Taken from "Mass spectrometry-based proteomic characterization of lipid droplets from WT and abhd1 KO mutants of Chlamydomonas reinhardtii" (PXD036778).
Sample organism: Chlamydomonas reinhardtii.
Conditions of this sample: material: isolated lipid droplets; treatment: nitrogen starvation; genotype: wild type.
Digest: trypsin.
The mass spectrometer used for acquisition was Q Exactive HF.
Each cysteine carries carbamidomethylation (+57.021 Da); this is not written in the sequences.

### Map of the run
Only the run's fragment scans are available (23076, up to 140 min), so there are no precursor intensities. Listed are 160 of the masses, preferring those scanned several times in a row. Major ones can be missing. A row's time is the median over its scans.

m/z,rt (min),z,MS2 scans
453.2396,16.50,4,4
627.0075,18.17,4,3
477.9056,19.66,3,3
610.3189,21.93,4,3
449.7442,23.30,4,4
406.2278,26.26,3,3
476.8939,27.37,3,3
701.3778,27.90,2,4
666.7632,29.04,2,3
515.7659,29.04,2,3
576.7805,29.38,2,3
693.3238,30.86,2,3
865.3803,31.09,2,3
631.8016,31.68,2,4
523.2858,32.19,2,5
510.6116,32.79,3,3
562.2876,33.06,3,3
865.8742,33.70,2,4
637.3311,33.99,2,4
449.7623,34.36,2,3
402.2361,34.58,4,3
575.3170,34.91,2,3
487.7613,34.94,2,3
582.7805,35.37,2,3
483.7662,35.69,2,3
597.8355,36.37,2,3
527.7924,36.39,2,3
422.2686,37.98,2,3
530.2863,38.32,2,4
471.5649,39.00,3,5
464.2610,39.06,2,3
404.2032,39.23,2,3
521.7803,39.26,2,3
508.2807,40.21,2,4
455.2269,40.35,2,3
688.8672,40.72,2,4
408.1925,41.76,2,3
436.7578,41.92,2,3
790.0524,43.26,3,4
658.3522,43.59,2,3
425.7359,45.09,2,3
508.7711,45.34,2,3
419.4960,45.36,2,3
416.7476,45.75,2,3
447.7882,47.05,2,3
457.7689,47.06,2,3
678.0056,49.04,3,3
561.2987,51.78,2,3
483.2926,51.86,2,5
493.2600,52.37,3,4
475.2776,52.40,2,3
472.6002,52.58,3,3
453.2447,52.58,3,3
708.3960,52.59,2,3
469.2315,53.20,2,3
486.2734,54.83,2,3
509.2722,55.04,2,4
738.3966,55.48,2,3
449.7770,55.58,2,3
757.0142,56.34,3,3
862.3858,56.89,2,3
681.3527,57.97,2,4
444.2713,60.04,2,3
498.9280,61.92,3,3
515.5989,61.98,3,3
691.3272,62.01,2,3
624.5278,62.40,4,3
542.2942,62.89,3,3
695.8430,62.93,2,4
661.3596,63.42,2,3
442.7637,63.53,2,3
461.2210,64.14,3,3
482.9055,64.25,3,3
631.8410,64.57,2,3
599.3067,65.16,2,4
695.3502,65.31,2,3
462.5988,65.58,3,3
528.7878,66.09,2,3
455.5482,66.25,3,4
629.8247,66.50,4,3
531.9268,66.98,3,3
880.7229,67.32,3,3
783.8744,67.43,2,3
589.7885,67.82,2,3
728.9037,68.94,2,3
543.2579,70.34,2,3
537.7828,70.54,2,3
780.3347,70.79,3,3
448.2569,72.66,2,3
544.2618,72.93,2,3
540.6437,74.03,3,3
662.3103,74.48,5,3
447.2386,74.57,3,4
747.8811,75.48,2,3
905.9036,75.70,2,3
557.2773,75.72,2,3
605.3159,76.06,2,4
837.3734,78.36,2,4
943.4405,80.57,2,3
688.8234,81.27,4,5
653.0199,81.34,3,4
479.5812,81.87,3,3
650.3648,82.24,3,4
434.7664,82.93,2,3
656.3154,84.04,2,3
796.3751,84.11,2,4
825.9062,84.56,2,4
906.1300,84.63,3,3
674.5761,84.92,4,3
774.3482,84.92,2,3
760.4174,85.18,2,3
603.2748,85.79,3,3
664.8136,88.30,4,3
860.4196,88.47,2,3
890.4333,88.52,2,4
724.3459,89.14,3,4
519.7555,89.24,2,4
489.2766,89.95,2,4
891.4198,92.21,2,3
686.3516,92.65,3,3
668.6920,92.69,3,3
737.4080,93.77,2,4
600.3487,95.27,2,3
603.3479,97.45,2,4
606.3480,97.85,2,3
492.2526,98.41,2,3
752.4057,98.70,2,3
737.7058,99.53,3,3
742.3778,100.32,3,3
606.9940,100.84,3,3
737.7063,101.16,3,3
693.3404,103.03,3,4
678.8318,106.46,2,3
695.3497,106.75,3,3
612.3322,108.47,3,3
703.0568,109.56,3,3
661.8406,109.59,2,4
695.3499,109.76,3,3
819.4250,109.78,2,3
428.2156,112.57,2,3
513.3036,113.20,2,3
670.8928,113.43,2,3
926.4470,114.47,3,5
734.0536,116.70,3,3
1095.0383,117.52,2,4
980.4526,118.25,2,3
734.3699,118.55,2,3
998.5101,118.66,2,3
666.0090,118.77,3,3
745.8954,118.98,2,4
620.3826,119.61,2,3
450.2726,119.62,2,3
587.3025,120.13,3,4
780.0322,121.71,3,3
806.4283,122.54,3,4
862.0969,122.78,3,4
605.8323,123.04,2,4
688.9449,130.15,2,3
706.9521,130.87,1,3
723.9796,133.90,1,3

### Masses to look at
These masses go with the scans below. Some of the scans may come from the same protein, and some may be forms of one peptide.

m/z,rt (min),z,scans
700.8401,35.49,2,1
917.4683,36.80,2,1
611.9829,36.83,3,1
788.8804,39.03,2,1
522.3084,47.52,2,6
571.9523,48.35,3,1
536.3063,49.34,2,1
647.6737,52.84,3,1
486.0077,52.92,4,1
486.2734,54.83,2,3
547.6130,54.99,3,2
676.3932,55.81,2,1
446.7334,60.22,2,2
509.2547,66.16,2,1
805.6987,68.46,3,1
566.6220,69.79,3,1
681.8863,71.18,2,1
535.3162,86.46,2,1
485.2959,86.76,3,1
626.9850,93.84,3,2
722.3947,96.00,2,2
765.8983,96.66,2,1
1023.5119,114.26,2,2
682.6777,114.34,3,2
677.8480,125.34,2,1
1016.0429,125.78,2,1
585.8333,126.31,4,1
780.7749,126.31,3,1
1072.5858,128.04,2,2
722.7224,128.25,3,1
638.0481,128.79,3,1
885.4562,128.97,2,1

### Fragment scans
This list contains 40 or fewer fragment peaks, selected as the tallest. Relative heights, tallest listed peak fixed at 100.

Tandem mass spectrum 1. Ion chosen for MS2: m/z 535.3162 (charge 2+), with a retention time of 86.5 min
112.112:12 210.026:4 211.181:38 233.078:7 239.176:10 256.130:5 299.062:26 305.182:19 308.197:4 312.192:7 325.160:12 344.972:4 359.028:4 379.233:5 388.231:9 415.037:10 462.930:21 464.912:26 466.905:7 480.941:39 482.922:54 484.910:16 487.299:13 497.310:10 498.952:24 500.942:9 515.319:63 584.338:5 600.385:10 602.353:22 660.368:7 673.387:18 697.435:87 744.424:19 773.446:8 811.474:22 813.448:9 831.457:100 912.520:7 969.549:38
Proposed peptide: (+26)-VLSAASPLTGK
Posterior probability: 85%
From: Uncharacterized protein (CHLRE_09g405500v5, A0A2K3DF70)
Marked peaks:
y9: 831.457
y5: 515.319
a2: 211.181
y6: 602.353
y8: 744.424
y3: 305.182
y7: 673.387
b2: 239.176
y5-H2O: 497.310
y9-H2O: 813.448
internal-PLT: 312.192
y6-H2O: 584.338
internal-ASP: 256.130
b4-H2O: 379.233
b3-H2O: 308.197

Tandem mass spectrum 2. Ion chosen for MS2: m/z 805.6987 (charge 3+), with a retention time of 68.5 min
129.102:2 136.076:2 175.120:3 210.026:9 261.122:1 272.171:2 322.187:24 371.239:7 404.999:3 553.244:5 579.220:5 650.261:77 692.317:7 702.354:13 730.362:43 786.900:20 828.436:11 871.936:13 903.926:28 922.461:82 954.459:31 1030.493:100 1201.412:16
Proposed peptide: GSM(ox)SETSM(ox)LGPVEEERYEVPR
Posterior probability: 90%
From: ethanolamine-phosphate cytidylyltransferase (ECT, Q84JV7)
Marked peaks:
y16-CH4SO²⁺: 922.461
y12²⁺: 730.362
y16²⁺: 954.459
y15²⁺: 903.926
y13²⁺: 786.900
y15-CH4SO²⁺: 871.936
y3: 371.239
y1: 175.120
y2: 272.171
Imm-Y: 136.076

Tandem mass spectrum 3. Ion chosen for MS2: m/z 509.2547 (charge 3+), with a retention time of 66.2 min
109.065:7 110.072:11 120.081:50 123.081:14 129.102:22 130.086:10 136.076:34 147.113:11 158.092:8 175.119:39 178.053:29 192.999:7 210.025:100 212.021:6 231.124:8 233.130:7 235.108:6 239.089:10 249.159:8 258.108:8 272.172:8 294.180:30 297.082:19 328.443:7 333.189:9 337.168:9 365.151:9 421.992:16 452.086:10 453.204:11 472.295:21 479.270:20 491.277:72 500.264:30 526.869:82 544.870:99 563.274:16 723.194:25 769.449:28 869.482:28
Proposed peptide: unassigned

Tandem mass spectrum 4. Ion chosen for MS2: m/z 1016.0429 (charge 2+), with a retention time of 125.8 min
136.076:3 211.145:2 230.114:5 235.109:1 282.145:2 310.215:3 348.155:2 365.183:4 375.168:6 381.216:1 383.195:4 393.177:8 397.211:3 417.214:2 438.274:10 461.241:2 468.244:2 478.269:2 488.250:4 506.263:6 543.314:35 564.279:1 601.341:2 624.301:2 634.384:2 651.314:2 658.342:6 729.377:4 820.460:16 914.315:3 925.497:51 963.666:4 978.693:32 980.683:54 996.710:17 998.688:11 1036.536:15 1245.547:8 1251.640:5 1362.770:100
Proposed peptide: SAAYLYPLVQPVADPALDK
Posterior probability: 90%
From: Uncharacterized protein (CHLRE_09g405500v5, A0A2K3DF70)
Marked peaks:
y13: 1362.770
y9: 925.497
y5: 543.314
y10-NH3: 1036.536
internal-PLVQ: 438.274
b4: 393.177
b5: 506.263
y6: 658.342
b4-H2O: 375.168
b3: 230.114
internal-PVAD: 383.195
a4: 365.183
y7: 729.377
b5-H2O: 488.250
internal-DPAL: 397.211
internal-PLV: 310.215
Imm-Y: 136.076
b6-H2O: 651.314
internal-PL: 211.145
a5: 478.269
internal-AY: 235.109

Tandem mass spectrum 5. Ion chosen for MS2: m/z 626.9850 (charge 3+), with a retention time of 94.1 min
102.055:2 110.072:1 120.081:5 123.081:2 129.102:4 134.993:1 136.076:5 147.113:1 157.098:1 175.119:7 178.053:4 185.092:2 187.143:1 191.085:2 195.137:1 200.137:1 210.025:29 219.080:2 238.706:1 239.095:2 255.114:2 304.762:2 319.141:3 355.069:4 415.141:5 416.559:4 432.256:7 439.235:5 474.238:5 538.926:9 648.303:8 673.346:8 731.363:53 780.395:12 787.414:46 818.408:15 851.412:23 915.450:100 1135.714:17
Proposed peptide: RM(ox)GLFTELPSPSDVSAR
Posterior probability: 90%
From: ethanolamine-phosphate cytidylyltransferase (ECT, Q84JV7)
Marked peaks:
y9: 915.450
y7: 731.363
b7-CH4SO: 787.414
b7: 851.412
y8: 818.408
y1: 175.119
y4: 432.256
b8-NH3²⁺: 474.238
Imm-F: 120.081
Imm-E: 102.055
internal-PS: 185.092
internal-PS-CO: 157.098

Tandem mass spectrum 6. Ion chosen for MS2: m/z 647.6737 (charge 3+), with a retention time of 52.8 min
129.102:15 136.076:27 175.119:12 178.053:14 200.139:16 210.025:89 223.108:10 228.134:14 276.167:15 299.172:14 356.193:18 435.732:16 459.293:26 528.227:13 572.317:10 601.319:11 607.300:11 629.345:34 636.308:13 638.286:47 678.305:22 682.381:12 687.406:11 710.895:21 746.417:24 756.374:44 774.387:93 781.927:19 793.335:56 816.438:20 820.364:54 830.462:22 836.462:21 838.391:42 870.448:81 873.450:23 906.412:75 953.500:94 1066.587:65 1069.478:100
Proposed peptide: YSQAAGPSLIHEVEPSKK
Posterior probability: 99%
From: Uncharacterized protein (CHLRE_01g002500v5, A0A2K3E4T1)
Marked peaks:
y8: 953.500
y9: 1066.587
Imm-Y: 136.076
y4: 459.293
y14²⁺: 746.417
y13²⁺: 710.895
y7: 816.438
y15²⁺: 781.927
y1-H2O: 129.102
y12²⁺: 682.381
y6: 687.406
a2: 223.108

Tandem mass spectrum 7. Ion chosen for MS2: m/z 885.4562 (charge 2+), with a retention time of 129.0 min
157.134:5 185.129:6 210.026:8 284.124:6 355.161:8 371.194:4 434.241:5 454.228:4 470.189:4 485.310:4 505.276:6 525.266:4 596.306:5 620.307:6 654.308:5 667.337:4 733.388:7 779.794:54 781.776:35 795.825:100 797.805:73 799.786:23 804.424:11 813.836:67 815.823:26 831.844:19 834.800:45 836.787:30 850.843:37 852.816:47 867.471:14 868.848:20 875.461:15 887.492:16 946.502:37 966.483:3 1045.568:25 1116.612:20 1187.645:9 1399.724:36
Proposed peptide: ALADPDAAVAAALDAWTK
Posterior probability: 99%
From: Uncharacterized protein (CHLRE_09g405500v5, A0A2K3DF70)
Marked peaks:
y9: 946.502
y14: 1399.724
y10: 1045.568
y11: 1116.612
y8: 875.461
y7: 804.424
y12: 1187.645
internal-PDAA: 355.161
y6: 733.388
b2: 185.129
y4: 505.276
internal-ADP: 284.124
y5: 620.307
a2: 157.134
b7: 654.308
y3: 434.241
b4: 371.194
internal-PDAAVA: 525.266
internal-PDAAV: 454.228
b11: 966.483

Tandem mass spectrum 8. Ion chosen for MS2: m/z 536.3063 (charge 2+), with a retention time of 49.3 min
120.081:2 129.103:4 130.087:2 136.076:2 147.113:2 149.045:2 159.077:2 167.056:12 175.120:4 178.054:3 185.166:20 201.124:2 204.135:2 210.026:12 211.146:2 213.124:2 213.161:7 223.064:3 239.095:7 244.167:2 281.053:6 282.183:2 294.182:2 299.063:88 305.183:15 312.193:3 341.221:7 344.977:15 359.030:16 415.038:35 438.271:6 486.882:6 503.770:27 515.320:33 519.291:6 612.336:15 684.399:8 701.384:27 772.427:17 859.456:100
Proposed peptide: VLSAAS(fo)PLTGK
Posterior probability: 90%
From: Uncharacterized protein (CHLRE_09g405500v5, A0A2K3DF70)
Marked peaks:
y9: 859.456
y5: 515.320
y7: 701.384
a2: 185.166
y8: 772.427
y6-H2O: 612.336
y3: 305.183
b2: 213.161
y1-H2O: 129.103
internal-PLT: 312.193
y1: 147.113
internal-PL: 211.146
internal-PLT-H2O: 294.182
y2: 204.135
internal-SA: 159.077
internal-LS: 201.124
b3-H2O: 282.183
y1-NH3: 130.087

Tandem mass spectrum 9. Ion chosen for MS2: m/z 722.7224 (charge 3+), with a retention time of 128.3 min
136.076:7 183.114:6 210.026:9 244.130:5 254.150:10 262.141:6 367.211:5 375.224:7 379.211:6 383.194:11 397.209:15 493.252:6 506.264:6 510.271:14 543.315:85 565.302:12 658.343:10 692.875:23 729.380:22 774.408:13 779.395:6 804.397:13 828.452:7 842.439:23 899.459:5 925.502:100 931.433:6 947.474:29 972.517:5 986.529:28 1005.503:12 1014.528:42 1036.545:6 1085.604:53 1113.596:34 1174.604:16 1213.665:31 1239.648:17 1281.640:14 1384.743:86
Proposed peptide: unassigned

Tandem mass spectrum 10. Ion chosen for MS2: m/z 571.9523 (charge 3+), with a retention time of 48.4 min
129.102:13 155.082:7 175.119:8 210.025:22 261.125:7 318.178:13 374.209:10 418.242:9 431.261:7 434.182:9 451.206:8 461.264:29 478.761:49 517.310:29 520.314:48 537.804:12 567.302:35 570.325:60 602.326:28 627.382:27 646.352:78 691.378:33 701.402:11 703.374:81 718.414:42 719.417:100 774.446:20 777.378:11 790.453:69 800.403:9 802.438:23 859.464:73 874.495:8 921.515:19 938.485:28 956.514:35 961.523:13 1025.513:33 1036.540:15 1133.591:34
Proposed peptide: QHANPNM(ox)TIM(ox)LIGNK
Posterior probability: 90%
From: GTP-binding protein YPTC4 (YPTC4, Q39570)
Marked peaks:
y6: 691.378
y6-CH4SO: 627.382
y3: 318.178
y1-H2O: 129.102
b4-NH3: 434.182
b4: 451.206
y4: 431.261

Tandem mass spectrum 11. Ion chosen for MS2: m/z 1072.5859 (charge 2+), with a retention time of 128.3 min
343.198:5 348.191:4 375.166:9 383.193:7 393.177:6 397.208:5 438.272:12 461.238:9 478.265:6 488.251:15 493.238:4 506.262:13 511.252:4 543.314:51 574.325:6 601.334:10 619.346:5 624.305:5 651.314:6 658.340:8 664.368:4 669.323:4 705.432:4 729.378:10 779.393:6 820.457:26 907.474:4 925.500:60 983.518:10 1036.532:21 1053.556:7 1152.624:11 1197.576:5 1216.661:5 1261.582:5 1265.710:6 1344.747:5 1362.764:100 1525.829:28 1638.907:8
Against scan 4, the neutral mass is about 113.09 Da heavier. Shared peaks include that scan's y5, y6, y7, y9 and y13. Moved by the same mass: that scan's b3 to 343.198 (b4 here), b4 to 506.262 (b5 here), b5 to 619.346 (b6 here).
Proposed peptide: LSAAYLYPLVQPVADPALDK
Posterior probability: 99%
From: Uncharacterized protein (CHLRE_09g405500v5, A0A2K3DF70)
Marked peaks:
y13: 1362.764
y9: 925.500
y5: 543.314
y14: 1525.829
y10-NH3: 1036.532
b5-H2O: 488.251
b5: 506.262
internal-PLVQ: 438.272
y11: 1152.624
b6-H2O: 601.334
y7: 729.378
y15: 1638.907
y6: 658.340
y10: 1053.556
internal-PVAD: 383.193
internal-SAAY: 393.177
a5: 478.265
y12: 1265.710
internal-DPAL: 397.208
b6: 619.346
y13-H2O: 1344.747
b4: 343.198
internal-AYLY: 511.252
internal-AYL: 348.191

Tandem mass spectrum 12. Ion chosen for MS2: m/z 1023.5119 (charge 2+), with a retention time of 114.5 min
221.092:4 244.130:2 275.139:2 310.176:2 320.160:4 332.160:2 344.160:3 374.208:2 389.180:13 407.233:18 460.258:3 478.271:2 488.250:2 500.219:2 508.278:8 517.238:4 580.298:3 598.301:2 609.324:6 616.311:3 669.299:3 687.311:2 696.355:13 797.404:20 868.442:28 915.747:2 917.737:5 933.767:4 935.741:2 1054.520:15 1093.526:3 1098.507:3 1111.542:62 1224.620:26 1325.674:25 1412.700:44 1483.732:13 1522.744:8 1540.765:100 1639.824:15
Proposed peptide: YGVSVGASTLGWATSTTPYK
Posterior probability: 99%
From: Uncharacterized protein (CHLRE_09g405500v5, A0A2K3DF70)
Marked peaks:
y15: 1540.765
y10: 1111.542
y13: 1412.700
y8: 868.442
y11: 1224.620
y12: 1325.674
y7: 797.404
y3: 407.233
y9: 1054.520
y6: 696.355
y14: 1483.732
b4-H2O: 389.180
y4: 508.278
y15-H2O: 1522.744
y5: 609.324
b2: 221.092
b3: 320.160
b7-H2O: 616.311
y10-H2O: 1093.526
internal-GVS: 244.130
y2: 310.176
b5-H2O: 488.250

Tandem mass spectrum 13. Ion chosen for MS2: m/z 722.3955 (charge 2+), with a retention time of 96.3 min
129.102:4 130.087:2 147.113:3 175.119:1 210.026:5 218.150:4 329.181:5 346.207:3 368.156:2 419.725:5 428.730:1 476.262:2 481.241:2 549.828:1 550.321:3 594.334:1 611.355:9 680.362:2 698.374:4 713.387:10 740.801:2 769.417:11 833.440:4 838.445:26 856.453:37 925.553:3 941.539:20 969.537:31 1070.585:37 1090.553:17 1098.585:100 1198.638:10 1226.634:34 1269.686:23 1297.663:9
Proposed peptide: (fo)-ARELLSASLEQAK
Posterior probability: 80%
From: Uncharacterized protein (CHLRE_09g405500v5, A0A2K3DF70), if the peptide is right
Marked peaks:
b10: 1098.585
b8: 856.453
a10: 1070.585
b11: 1226.634
b9: 969.537
b8-H2O: 838.445
a12: 1269.686
a9: 941.539
b7: 769.417
a11: 1198.638
p-H2O²⁺: 713.387
b5: 611.355
b12: 1297.663
y3-NH3: 329.181
b8-H2O²⁺: 419.725
y8: 833.440
b6: 698.374
y2: 218.150
y1-H2O: 129.102
y1: 147.113
y3: 346.207
b4-NH3: 481.241
y1-NH3: 130.087
b6-H2O: 680.362
b9-H2O²⁺: 476.262
b3-NH3: 368.156
b5-NH3: 594.334
b8²⁺: 428.730

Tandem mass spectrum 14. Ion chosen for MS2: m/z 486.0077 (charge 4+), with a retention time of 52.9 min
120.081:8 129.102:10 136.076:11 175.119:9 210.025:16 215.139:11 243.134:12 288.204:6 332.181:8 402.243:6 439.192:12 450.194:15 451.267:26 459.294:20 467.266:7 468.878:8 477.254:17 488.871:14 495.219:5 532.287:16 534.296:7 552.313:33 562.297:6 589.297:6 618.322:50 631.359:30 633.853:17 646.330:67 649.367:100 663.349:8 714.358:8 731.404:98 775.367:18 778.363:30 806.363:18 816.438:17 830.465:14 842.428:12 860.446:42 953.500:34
Same neutral mass as scan 6, in a different charge state and at about the same time. The peaks in common include that scan's y4, y7 and y8.
Proposed peptide: YSQAAGPSLIHEVEPSKK
Posterior probability: 90%
From: Uncharacterized protein (CHLRE_01g002500v5, A0A2K3E4T1)
Marked peaks:
y8: 953.500
y4: 459.294
y11²⁺: 633.853
y7: 816.438
y8²⁺: 477.254
b4: 450.194
Imm-Y: 136.076
y1-H2O: 129.102

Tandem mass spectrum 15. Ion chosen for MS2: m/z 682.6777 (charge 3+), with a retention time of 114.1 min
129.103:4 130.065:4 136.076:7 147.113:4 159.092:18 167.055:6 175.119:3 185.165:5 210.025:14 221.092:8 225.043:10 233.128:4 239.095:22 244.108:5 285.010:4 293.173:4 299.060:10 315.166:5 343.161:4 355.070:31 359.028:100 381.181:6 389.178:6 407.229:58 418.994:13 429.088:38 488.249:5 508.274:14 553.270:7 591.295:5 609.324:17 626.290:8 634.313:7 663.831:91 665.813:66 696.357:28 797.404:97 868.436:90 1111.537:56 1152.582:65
The same neutral mass as scan 12, at another charge and at about the same time. The peaks in common include scan 12's b2, y3, y4, y5, y6, y7, y8 and y10.
Proposed peptide: YGVSVGASTLGWATSTTPYK
Posterior probability: 99%
From: Uncharacterized protein (CHLRE_09g405500v5, A0A2K3DF70)
Marked peaks:
y7: 797.404
y8: 868.436
y3: 407.229
y10: 1111.537
y6: 696.357
Imm-W: 159.092
y5: 609.324
y4: 508.274
b2: 221.092
Imm-Y: 136.076
b7: 634.313
b4-H2O: 389.178
internal-GW: 244.108
b5-H2O: 488.249
internal-SVGA: 315.166
y1: 147.113
y1-H2O: 129.103

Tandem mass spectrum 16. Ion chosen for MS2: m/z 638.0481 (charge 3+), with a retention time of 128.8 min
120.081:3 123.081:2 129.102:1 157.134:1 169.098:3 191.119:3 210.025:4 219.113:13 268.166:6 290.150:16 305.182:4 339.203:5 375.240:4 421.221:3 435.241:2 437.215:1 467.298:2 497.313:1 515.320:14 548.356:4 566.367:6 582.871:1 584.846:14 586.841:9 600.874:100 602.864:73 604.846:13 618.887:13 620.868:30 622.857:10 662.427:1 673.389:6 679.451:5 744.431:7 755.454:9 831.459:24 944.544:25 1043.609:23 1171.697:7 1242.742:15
Compared with scan 1, the neutral mass is about 842.50 Da heavier. Shared peaks include scan 1's y3, y5, y7, y8 and y9.
Proposed peptide: FAAIPAVAKVLSAASPLTGK
Posterior probability: 99%
From: Uncharacterized protein (CHLRE_09g405500v5, A0A2K3DF70)
Marked peaks:
y10: 944.544
y9: 831.459
y11: 1043.609
b3: 290.150
y13: 1242.742
y5: 515.320
b2: 219.113
y16²⁺: 755.454
y8: 744.431
y12: 1171.697
internal-PAV: 268.166
y7: 673.389
internal-PAVAKV: 566.367
internal-PAVA: 339.203
y3: 305.182
a2: 191.119
Imm-F: 120.081
internal-PAVAK: 467.298
y1-H2O: 129.102
y5-H2O: 497.313

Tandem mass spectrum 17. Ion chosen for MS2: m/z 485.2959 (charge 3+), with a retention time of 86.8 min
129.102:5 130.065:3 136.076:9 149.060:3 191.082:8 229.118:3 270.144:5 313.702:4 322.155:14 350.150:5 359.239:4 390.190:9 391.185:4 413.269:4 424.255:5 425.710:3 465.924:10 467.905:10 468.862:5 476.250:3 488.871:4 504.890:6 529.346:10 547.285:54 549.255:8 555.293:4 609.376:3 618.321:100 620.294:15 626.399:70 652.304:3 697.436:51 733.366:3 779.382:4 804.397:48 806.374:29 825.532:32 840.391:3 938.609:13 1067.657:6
Proposed peptide: SSLVEIKAPGIIAR
Posterior probability: 99%
From: ATP synthase subunit alpha (atpA, Q96550)
Marked peaks:
y6: 626.399
y7: 697.436
y8: 825.532
y9: 938.609
y5: 529.346
y10: 1067.657
b3-H2O: 270.144
y6²⁺: 313.702
y3: 359.239
y8²⁺: 413.269
y6-NH3: 609.376

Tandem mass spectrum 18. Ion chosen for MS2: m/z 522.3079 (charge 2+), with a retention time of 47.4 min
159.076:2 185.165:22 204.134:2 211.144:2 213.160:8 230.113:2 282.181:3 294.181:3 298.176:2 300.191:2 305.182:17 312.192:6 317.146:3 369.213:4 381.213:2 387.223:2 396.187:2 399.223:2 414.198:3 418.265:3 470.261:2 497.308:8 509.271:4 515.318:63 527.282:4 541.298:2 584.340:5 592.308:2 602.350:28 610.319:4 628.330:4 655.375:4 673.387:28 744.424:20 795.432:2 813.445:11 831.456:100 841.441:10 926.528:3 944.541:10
Compared with scan 1, the neutral mass is about 26.02 Da lighter. The peaks in common include scan 1's y3, y5, y6, y7, y8 and y9. Shifted by that mass: scan 1's b2 to 213.160.
Proposed peptide: VLSAASPLTGK
Posterior probability: 99%
From: Uncharacterized protein (CHLRE_09g405500v5, A0A2K3DF70)
Marked peaks:
y9: 831.456
y5: 515.318
y6: 602.350
y7: 673.387
a2: 185.165
y8: 744.424
y3: 305.182
y9-H2O: 813.445
y10: 944.541
b2: 213.160
y5-H2O: 497.308
internal-PLT: 312.192
y6-H2O: 584.340
y7-H2O: 655.375
internal-ASPL: 369.213
y10-H2O: 926.528
y4: 418.265
b3-H2O: 282.181
internal-PLT-H2O: 294.181
internal-SAAS: 317.146
y2: 204.134
internal-SPLT: 399.223
internal-SPL: 298.176
internal-SA: 159.076
internal-PL: 211.144
internal-SAA: 230.113
b3: 300.191

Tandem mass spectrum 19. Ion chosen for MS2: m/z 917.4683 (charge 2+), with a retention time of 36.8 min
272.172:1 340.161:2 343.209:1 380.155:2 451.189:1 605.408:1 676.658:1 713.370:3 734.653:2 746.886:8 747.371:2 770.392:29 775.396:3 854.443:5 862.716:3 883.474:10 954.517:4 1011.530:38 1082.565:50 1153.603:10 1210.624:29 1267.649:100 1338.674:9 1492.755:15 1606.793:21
Proposed peptide: VQGGPGAGGAAGAIGGGQQAPR
Posterior probability: 99%
From: ER membrane protein complex subunit 7 beta-sandwich domain-containing protein (CHLRE_07g340650v5, A8ITL8)
Marked peaks:
y15: 1267.649
y12: 1082.565
y11: 1011.530
y8: 770.392
y14: 1210.624
y20: 1606.793
y18: 1492.755
y9: 883.474
y13: 1153.603
y16: 1338.674
y18²⁺: 746.886
y10: 954.517
y7: 713.370
y19²⁺: 775.396
internal-QGGP: 340.161
y2: 272.172
y3: 343.209

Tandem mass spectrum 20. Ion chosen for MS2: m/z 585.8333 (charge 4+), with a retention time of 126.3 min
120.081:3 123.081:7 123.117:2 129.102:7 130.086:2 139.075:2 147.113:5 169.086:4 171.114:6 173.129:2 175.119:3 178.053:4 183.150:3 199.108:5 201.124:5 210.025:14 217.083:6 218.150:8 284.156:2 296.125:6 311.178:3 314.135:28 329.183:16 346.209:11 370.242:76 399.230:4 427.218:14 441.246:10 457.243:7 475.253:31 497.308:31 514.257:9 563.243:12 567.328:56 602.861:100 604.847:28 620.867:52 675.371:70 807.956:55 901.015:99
Proposed peptide: LPTDLSVAKARELLSASLEQAK
Posterior probability: 90%
From: Uncharacterized protein (CHLRE_09g405500v5, A0A2K3DF70)
Marked peaks:
y17²⁺: 901.015
internal-VAKA: 370.242
y6: 675.371
y15²⁺: 807.956
y4: 475.253
internal-PTD: 314.135
y3-NH3: 329.183
b4: 427.218
y3: 346.209
y2: 218.150
y1-H2O: 129.102
y4-H2O: 457.243
internal-PTD-H2O: 296.125
internal-TD: 217.083
internal-VA: 171.114
y2-NH3: 201.124
internal-PT: 199.108
y1: 147.113
a2: 183.150
y1-NH3: 130.086

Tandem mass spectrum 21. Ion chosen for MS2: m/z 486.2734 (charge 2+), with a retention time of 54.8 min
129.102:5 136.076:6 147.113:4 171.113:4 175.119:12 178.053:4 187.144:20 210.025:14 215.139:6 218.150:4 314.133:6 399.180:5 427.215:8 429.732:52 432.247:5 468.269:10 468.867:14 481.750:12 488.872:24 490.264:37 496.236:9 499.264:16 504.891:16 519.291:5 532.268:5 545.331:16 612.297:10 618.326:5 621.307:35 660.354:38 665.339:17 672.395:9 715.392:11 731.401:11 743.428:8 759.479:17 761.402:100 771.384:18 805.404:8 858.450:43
Relative to scan 20, the neutral mass is about 1368.77 Da lighter. The peaks in common include that scan's b4, y1 and y2.
Proposed peptide: LPTDLS(fo)VAK
Posterior probability: 85%
From: Uncharacterized protein (CHLRE_09g405500v5, A0A2K3DF70)
Marked peaks:
y7: 761.402
y8²⁺: 429.732
y8: 858.450
y6: 660.354
y5: 545.331
b4: 427.215
internal-PTD: 314.133
y1-H2O: 129.102
y4: 432.247
y1: 147.113
y2: 218.150
internal-VA: 171.113

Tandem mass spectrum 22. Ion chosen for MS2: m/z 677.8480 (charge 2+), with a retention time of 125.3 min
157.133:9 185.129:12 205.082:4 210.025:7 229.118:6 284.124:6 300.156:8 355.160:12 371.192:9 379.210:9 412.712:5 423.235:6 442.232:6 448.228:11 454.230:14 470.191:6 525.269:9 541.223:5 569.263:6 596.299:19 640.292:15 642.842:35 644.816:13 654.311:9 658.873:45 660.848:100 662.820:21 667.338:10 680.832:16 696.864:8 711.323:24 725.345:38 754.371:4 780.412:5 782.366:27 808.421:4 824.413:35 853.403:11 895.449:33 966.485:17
Against scan 7, this peptide measures about 415.22 Da lighter. The peaks in common include scan 7's b2, b4, b7 and b11.
Proposed peptide: ALADPDAAVAAALDA
Posterior probability: 99%
From: Uncharacterized protein (CHLRE_09g405500v5, A0A2K3DF70)
Marked peaks:
b8: 725.345
b9: 824.413
b10: 895.449
b11: 966.485
internal-PDAAV: 454.230
internal-PDAA: 355.160
b2: 185.129
a2: 157.133
b4: 371.192
internal-PDAAVA: 525.269
b7: 654.311
y3-H2O: 300.156
y5-H2O: 442.232
internal-ADP: 284.124
y2: 205.082

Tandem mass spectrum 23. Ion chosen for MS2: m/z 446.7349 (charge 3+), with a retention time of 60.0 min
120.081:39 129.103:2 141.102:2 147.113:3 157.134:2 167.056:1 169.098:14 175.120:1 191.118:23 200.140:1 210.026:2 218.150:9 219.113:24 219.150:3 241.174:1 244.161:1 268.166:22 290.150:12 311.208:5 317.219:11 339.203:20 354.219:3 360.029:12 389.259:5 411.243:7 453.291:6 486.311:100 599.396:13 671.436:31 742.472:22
Proposed peptide: unknown

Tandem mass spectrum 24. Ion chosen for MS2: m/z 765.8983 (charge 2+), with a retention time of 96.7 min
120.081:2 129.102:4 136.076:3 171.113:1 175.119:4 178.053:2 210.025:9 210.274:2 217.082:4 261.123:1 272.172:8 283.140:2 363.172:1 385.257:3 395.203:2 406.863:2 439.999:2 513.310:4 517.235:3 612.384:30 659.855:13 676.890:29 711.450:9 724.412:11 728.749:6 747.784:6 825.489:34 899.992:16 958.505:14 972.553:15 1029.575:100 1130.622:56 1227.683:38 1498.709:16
Proposed peptide: TDSPTGFNVVQIPR
Posterior probability: 99%
From: UDP-N-acetylglucosamine transferase subunit ALG14 (CHLRE_16g669950v5, A8JB53)
Marked peaks:
y9: 1029.575
y10: 1130.622
y11: 1227.683
y7: 825.489
y5: 612.384
y8: 972.553
y6: 711.450
y2: 272.172
y1: 175.119
y4: 513.310
b2: 217.082
y3: 385.257
Imm-F: 120.081

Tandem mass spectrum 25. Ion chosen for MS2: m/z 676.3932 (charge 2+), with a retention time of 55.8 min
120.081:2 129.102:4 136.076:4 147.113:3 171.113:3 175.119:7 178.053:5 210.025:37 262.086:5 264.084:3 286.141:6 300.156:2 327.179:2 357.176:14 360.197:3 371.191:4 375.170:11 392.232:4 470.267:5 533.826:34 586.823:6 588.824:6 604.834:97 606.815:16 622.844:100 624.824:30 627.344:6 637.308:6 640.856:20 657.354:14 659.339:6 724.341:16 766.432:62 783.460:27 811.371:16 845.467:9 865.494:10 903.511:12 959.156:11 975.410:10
Proposed peptide: AVDALVPIGRGQR
Posterior probability: 99%
From: ATP synthase subunit alpha (atpA, Q96550)
Marked peaks:
y7-NH3: 766.432
y10²⁺: 533.826
y7: 783.460
b4: 357.176
y8-NH3: 865.494
y1: 175.119
b3: 286.141
b5: 470.267
y7²⁺: 392.232
y3: 360.197
b2: 171.113
internal-DAL: 300.156

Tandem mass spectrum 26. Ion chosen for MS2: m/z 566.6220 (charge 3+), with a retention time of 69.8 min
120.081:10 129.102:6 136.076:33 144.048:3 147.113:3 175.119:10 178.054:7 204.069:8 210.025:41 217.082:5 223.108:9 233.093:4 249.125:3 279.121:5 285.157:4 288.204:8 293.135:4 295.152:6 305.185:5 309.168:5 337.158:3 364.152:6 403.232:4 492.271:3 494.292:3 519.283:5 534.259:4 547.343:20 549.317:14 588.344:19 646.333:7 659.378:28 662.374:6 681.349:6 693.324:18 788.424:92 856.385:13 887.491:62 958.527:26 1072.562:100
Proposed peptide: YSEFVNAVEAGKVER
Posterior probability: 99%
From: AAA+ ATPase domain-containing protein (CHLRE_12g485800v5, A8IL08)
Marked peaks:
y10: 1072.562
y7: 788.424
y8: 887.491
Imm-Y: 136.076
y6: 659.378
y9: 958.527
y5: 588.344
Imm-F: 120.081
y1: 175.119
a2: 223.108
internal-SE: 217.082
b2-H2O: 233.093
internal-VNA: 285.157
y3: 403.232

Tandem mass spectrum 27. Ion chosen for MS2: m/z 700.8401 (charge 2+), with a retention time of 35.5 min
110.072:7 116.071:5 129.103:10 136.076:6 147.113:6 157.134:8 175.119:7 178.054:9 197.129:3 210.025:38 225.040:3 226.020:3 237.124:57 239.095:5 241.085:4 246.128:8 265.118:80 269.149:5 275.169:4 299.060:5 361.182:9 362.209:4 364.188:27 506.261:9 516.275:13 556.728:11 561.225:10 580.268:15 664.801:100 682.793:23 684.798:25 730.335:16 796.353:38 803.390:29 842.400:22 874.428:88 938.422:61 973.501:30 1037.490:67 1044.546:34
Proposed peptide: TYVVAATDAM(ox)SGAK
Posterior probability: 99%
From: UDP-N-acetylglucosamine transferase subunit ALG14 (CHLRE_16g669950v5, A8JB53)
Marked peaks:
b9-H2O: 874.428
b2: 265.118
y11: 1037.490
y10: 938.422
a2: 237.124
y8: 796.353
y11-CH4SO: 973.501
b8-H2O: 803.390
b3: 364.188
y6: 580.268
b5-H2O: 516.275
y1-H2O: 129.103
Imm-Y: 136.076
y1: 147.113
y4: 362.209
y3: 275.169

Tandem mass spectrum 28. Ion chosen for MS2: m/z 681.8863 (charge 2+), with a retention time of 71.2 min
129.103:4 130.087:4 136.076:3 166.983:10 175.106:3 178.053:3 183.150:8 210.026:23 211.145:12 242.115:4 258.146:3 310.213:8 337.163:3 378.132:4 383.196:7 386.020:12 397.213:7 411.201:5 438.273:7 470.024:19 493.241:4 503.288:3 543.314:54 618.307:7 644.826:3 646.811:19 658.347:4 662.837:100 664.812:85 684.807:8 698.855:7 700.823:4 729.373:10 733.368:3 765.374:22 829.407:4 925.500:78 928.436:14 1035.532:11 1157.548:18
Against scan 4, this peptide measures about 668.31 Da lighter. Recurring here: that scan's y5, y6, y7 and y9.
Proposed peptide: PLVQPVADPALDK
Posterior probability: 99%
From: Uncharacterized protein (CHLRE_09g405500v5, A0A2K3DF70)
Marked peaks:
y9: 925.500
y5: 543.314
b2: 211.145
y7: 729.373
a2: 183.150
b3: 310.213
internal-PVAD: 383.196
b4: 438.273
y6: 658.347
y1-NH3: 130.087
y1-H2O: 129.103

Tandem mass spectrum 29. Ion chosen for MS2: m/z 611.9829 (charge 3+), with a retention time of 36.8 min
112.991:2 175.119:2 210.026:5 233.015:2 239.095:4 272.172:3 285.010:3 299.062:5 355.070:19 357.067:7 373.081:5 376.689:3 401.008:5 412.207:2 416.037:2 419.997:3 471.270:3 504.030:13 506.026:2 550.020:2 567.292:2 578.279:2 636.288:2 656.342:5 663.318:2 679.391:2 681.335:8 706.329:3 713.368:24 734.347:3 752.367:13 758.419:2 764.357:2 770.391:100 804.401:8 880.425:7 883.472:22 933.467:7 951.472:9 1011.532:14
The same neutral mass as scan 19, in a different charge state and at about the same time. Recurring here: scan 19's y2, y7, y8, y9 and y11.
Proposed peptide: VQGGPGAGGAAGAIGGGQQAPR
Posterior probability: 99%
From: ER membrane protein complex subunit 7 beta-sandwich domain-containing protein (CHLRE_07g340650v5, A8ITL8)
Marked peaks:
y8: 770.391
y7: 713.368
y9: 883.472
y11: 1011.532
b10: 752.367
b13: 951.472
b9: 681.335
b13-H2O: 933.467
b12: 880.425
y6: 656.342
y2: 272.172
b10-H2O: 734.347
y4: 471.270
b9-H2O: 663.318
b7: 567.292
y1: 175.119

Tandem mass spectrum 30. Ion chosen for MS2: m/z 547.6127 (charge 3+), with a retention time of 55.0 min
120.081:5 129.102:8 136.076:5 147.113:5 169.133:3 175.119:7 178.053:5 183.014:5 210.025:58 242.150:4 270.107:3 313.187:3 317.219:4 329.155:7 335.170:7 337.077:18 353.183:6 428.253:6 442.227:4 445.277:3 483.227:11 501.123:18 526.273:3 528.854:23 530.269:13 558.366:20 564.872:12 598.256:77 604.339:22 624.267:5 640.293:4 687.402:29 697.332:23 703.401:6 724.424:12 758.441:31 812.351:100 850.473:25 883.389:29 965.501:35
Proposed peptide: DGRPGDVDAAELQAVK
Posterior probability: 99%
From: Uncharacterized protein (CHLRE_03g164700v5, A0A2K3DWN5)
Marked peaks:
b8: 812.351
b6: 598.256
y7: 758.441
b9: 883.389
y6: 687.402
b7: 697.332
y5: 558.366
b5: 483.227
y1-H2O: 129.102
b3: 329.155
y4-NH3: 428.253
y1: 147.113
internal-AELQ: 442.227
y3: 317.219
internal-LQ: 242.150
y4: 445.277
internal-PGD: 270.107
internal-LQA: 313.187

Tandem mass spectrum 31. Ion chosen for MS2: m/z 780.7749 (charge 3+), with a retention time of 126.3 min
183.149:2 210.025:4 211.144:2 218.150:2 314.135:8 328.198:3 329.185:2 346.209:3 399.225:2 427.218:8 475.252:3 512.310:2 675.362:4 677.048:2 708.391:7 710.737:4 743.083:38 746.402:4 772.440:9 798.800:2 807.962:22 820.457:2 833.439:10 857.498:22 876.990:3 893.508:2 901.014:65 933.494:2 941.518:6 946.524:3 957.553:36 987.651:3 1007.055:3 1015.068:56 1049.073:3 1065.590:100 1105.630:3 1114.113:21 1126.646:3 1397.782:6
The same neutral mass as scan 20, at another charge and at about the same time. The peaks in common include that scan's b4, y2, y3, y4, y6, y15²⁺ and y17²⁺.
Proposed peptide: LPTDLSVAKARELLSASLEQAK
Posterior probability: 99%
From: Uncharacterized protein (CHLRE_09g405500v5, A0A2K3DF70)
Marked peaks:
y20²⁺: 1065.590
y17²⁺: 901.014
y19²⁺: 1015.068
y21³⁺: 743.083
y18²⁺: 957.553
y15²⁺: 807.962
y16²⁺: 857.498
y21²⁺: 1114.113
y8: 833.439
y14²⁺: 772.440
b4: 427.218
internal-PTD: 314.135
y13²⁺: 708.391
y13-H2O: 1397.782
y6: 675.362
y7: 746.402
y9: 946.524
y4: 475.252
y3: 346.209
b17²⁺: 876.990
y3-H2O: 328.198
y3-NH3: 329.185
a2: 183.149
a4: 399.225
y2: 218.150
y19³⁺: 677.048
b2: 211.144

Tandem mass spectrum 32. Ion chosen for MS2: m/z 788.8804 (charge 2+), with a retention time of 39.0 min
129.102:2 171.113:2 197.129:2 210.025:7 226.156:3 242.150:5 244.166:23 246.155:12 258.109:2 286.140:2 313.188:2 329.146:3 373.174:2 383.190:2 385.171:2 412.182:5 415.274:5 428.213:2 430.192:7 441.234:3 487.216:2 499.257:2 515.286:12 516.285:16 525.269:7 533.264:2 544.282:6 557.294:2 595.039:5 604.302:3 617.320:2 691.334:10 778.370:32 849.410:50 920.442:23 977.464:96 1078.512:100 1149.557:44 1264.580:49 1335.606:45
Proposed peptide: AAVADATGAASSAAT(fo)DAK
Posterior probability: 75%
Alternative assignments: AAVADATGAASSAATDAR (confidence 10%)
From: Uncharacterized protein (CHLRE_06g263250v5, A0A2K3DMT2), if the peptide is right
Marked peaks, taking the likeliest candidate:
y12: 1078.512
y11: 977.464
y9: 849.410
y14: 1264.580
y15: 1335.606
y13: 1149.557
y8: 778.370
y10: 920.442
y7: 691.334
b3: 242.150
y6: 604.302
b6: 499.257
b4: 313.188
y1-H2O: 129.102
b5: 428.213
internal-AV: 171.113
y5: 533.264

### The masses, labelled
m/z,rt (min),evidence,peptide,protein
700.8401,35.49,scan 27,TYVVAATDAM(ox)SGAK,UDP-N-acetylglucosamine transferase subunit ALG14 (A8JB53)
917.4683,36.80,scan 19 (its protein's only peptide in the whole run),VQGGPGAGGAAGAIGGGQQAPR,ER membrane protein complex subunit 7 beta-sandwich domain-containing protein (A8ITL8) (rests on one peptide)
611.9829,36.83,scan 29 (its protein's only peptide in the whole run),VQGGPGAGGAAGAIGGGQQAPR,ER membrane protein complex subunit 7 beta-sandwich domain-containing protein (A8ITL8) (rests on one peptide)
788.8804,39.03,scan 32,AAVADATGAASSAAT(fo)DAK (uncertain),"Uncharacterized protein (A0A2K3DMT2), if the peptide is right"
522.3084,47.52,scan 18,VLSAASPLTGK,Uncharacterized protein (A0A2K3DF70)
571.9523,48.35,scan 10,QHANPNM(ox)TIM(ox)LIGNK,YPTC4
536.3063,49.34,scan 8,VLSAAS(fo)PLTGK,Uncharacterized protein (A0A2K3DF70)
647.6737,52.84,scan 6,YSQAAGPSLIHEVEPSKK,Uncharacterized protein (A0A2K3E4T1)
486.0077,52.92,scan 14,YSQAAGPSLIHEVEPSKK,Uncharacterized protein (A0A2K3E4T1)
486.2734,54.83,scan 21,LPTDLS(fo)VAK,Uncharacterized protein (A0A2K3DF70)
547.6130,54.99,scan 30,DGRPGDVDAAELQAVK,Uncharacterized protein (A0A2K3DWN5)
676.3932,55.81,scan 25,AVDALVPIGRGQR,atpA
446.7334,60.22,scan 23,unassigned,-
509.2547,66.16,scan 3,unassigned,-
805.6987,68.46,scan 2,GSM(ox)SETSM(ox)LGPVEEERYEVPR,ECT
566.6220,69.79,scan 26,YSEFVNAVEAGKVER,AAA+ ATPase domain-containing protein (A8IL08)
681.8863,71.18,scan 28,PLVQPVADPALDK,Uncharacterized protein (A0A2K3DF70)
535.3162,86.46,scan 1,(+26)-VLSAASPLTGK,Uncharacterized protein (A0A2K3DF70)
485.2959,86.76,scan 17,SSLVEIKAPGIIAR,atpA
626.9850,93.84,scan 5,RM(ox)GLFTELPSPSDVSAR,ECT
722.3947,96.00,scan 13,(fo)-ARELLSASLEQAK (uncertain),"Uncharacterized protein (A0A2K3DF70), if the peptide is right"
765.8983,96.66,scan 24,TDSPTGFNVVQIPR,UDP-N-acetylglucosamine transferase subunit ALG14 (A8JB53)
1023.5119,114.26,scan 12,YGVSVGASTLGWATSTTPYK,Uncharacterized protein (A0A2K3DF70)
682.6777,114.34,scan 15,YGVSVGASTLGWATSTTPYK,Uncharacterized protein (A0A2K3DF70)
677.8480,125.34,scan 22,ALADPDAAVAAALDA,Uncharacterized protein (A0A2K3DF70)
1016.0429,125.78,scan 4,SAAYLYPLVQPVADPALDK,Uncharacterized protein (A0A2K3DF70)
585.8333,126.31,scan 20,LPTDLSVAKARELLSASLEQAK,Uncharacterized protein (A0A2K3DF70)
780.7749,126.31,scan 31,LPTDLSVAKARELLSASLEQAK,Uncharacterized protein (A0A2K3DF70)
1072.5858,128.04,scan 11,LSAAYLYPLVQPVADPALDK,Uncharacterized protein (A0A2K3DF70)
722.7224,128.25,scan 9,unassigned,-
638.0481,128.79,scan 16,FAAIPAVAKVLSAASPLTGK,Uncharacterized protein (A0A2K3DF70)
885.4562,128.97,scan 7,ALADPDAAVAAALDAWTK,Uncharacterized protein (A0A2K3DF70)

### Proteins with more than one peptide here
- Scans 1, 4, 7, 8, 11, 12, 15, 16, 18, 20, 21, 22, 28 and 31: 10 peptides of Uncharacterized protein (CHLRE_09g405500v5, A0A2K3DF70). These scans cover residues 128-187 and 207-246 of its 255 residues. Scan 13 may belong here too.
- Scans 2 and 5: 2 peptides of ethanolamine-phosphate cytidylyltransferase (ECT, Q84JV7). These scans cover residues 368-405 of its 443 residues.
- Scans 17 and 25: 2 peptides of ATP synthase subunit alpha (atpA, Q96550). These scans cover residues 189-202 and 215-227 of its 569 residues.
- Scans 24 and 27: 2 peptides of UDP-N-acetylglucosamine transferase subunit ALG14 (CHLRE_16g669950v5, A8JB53). These scans cover residues 74-87 and 98-111 of its 222 residues.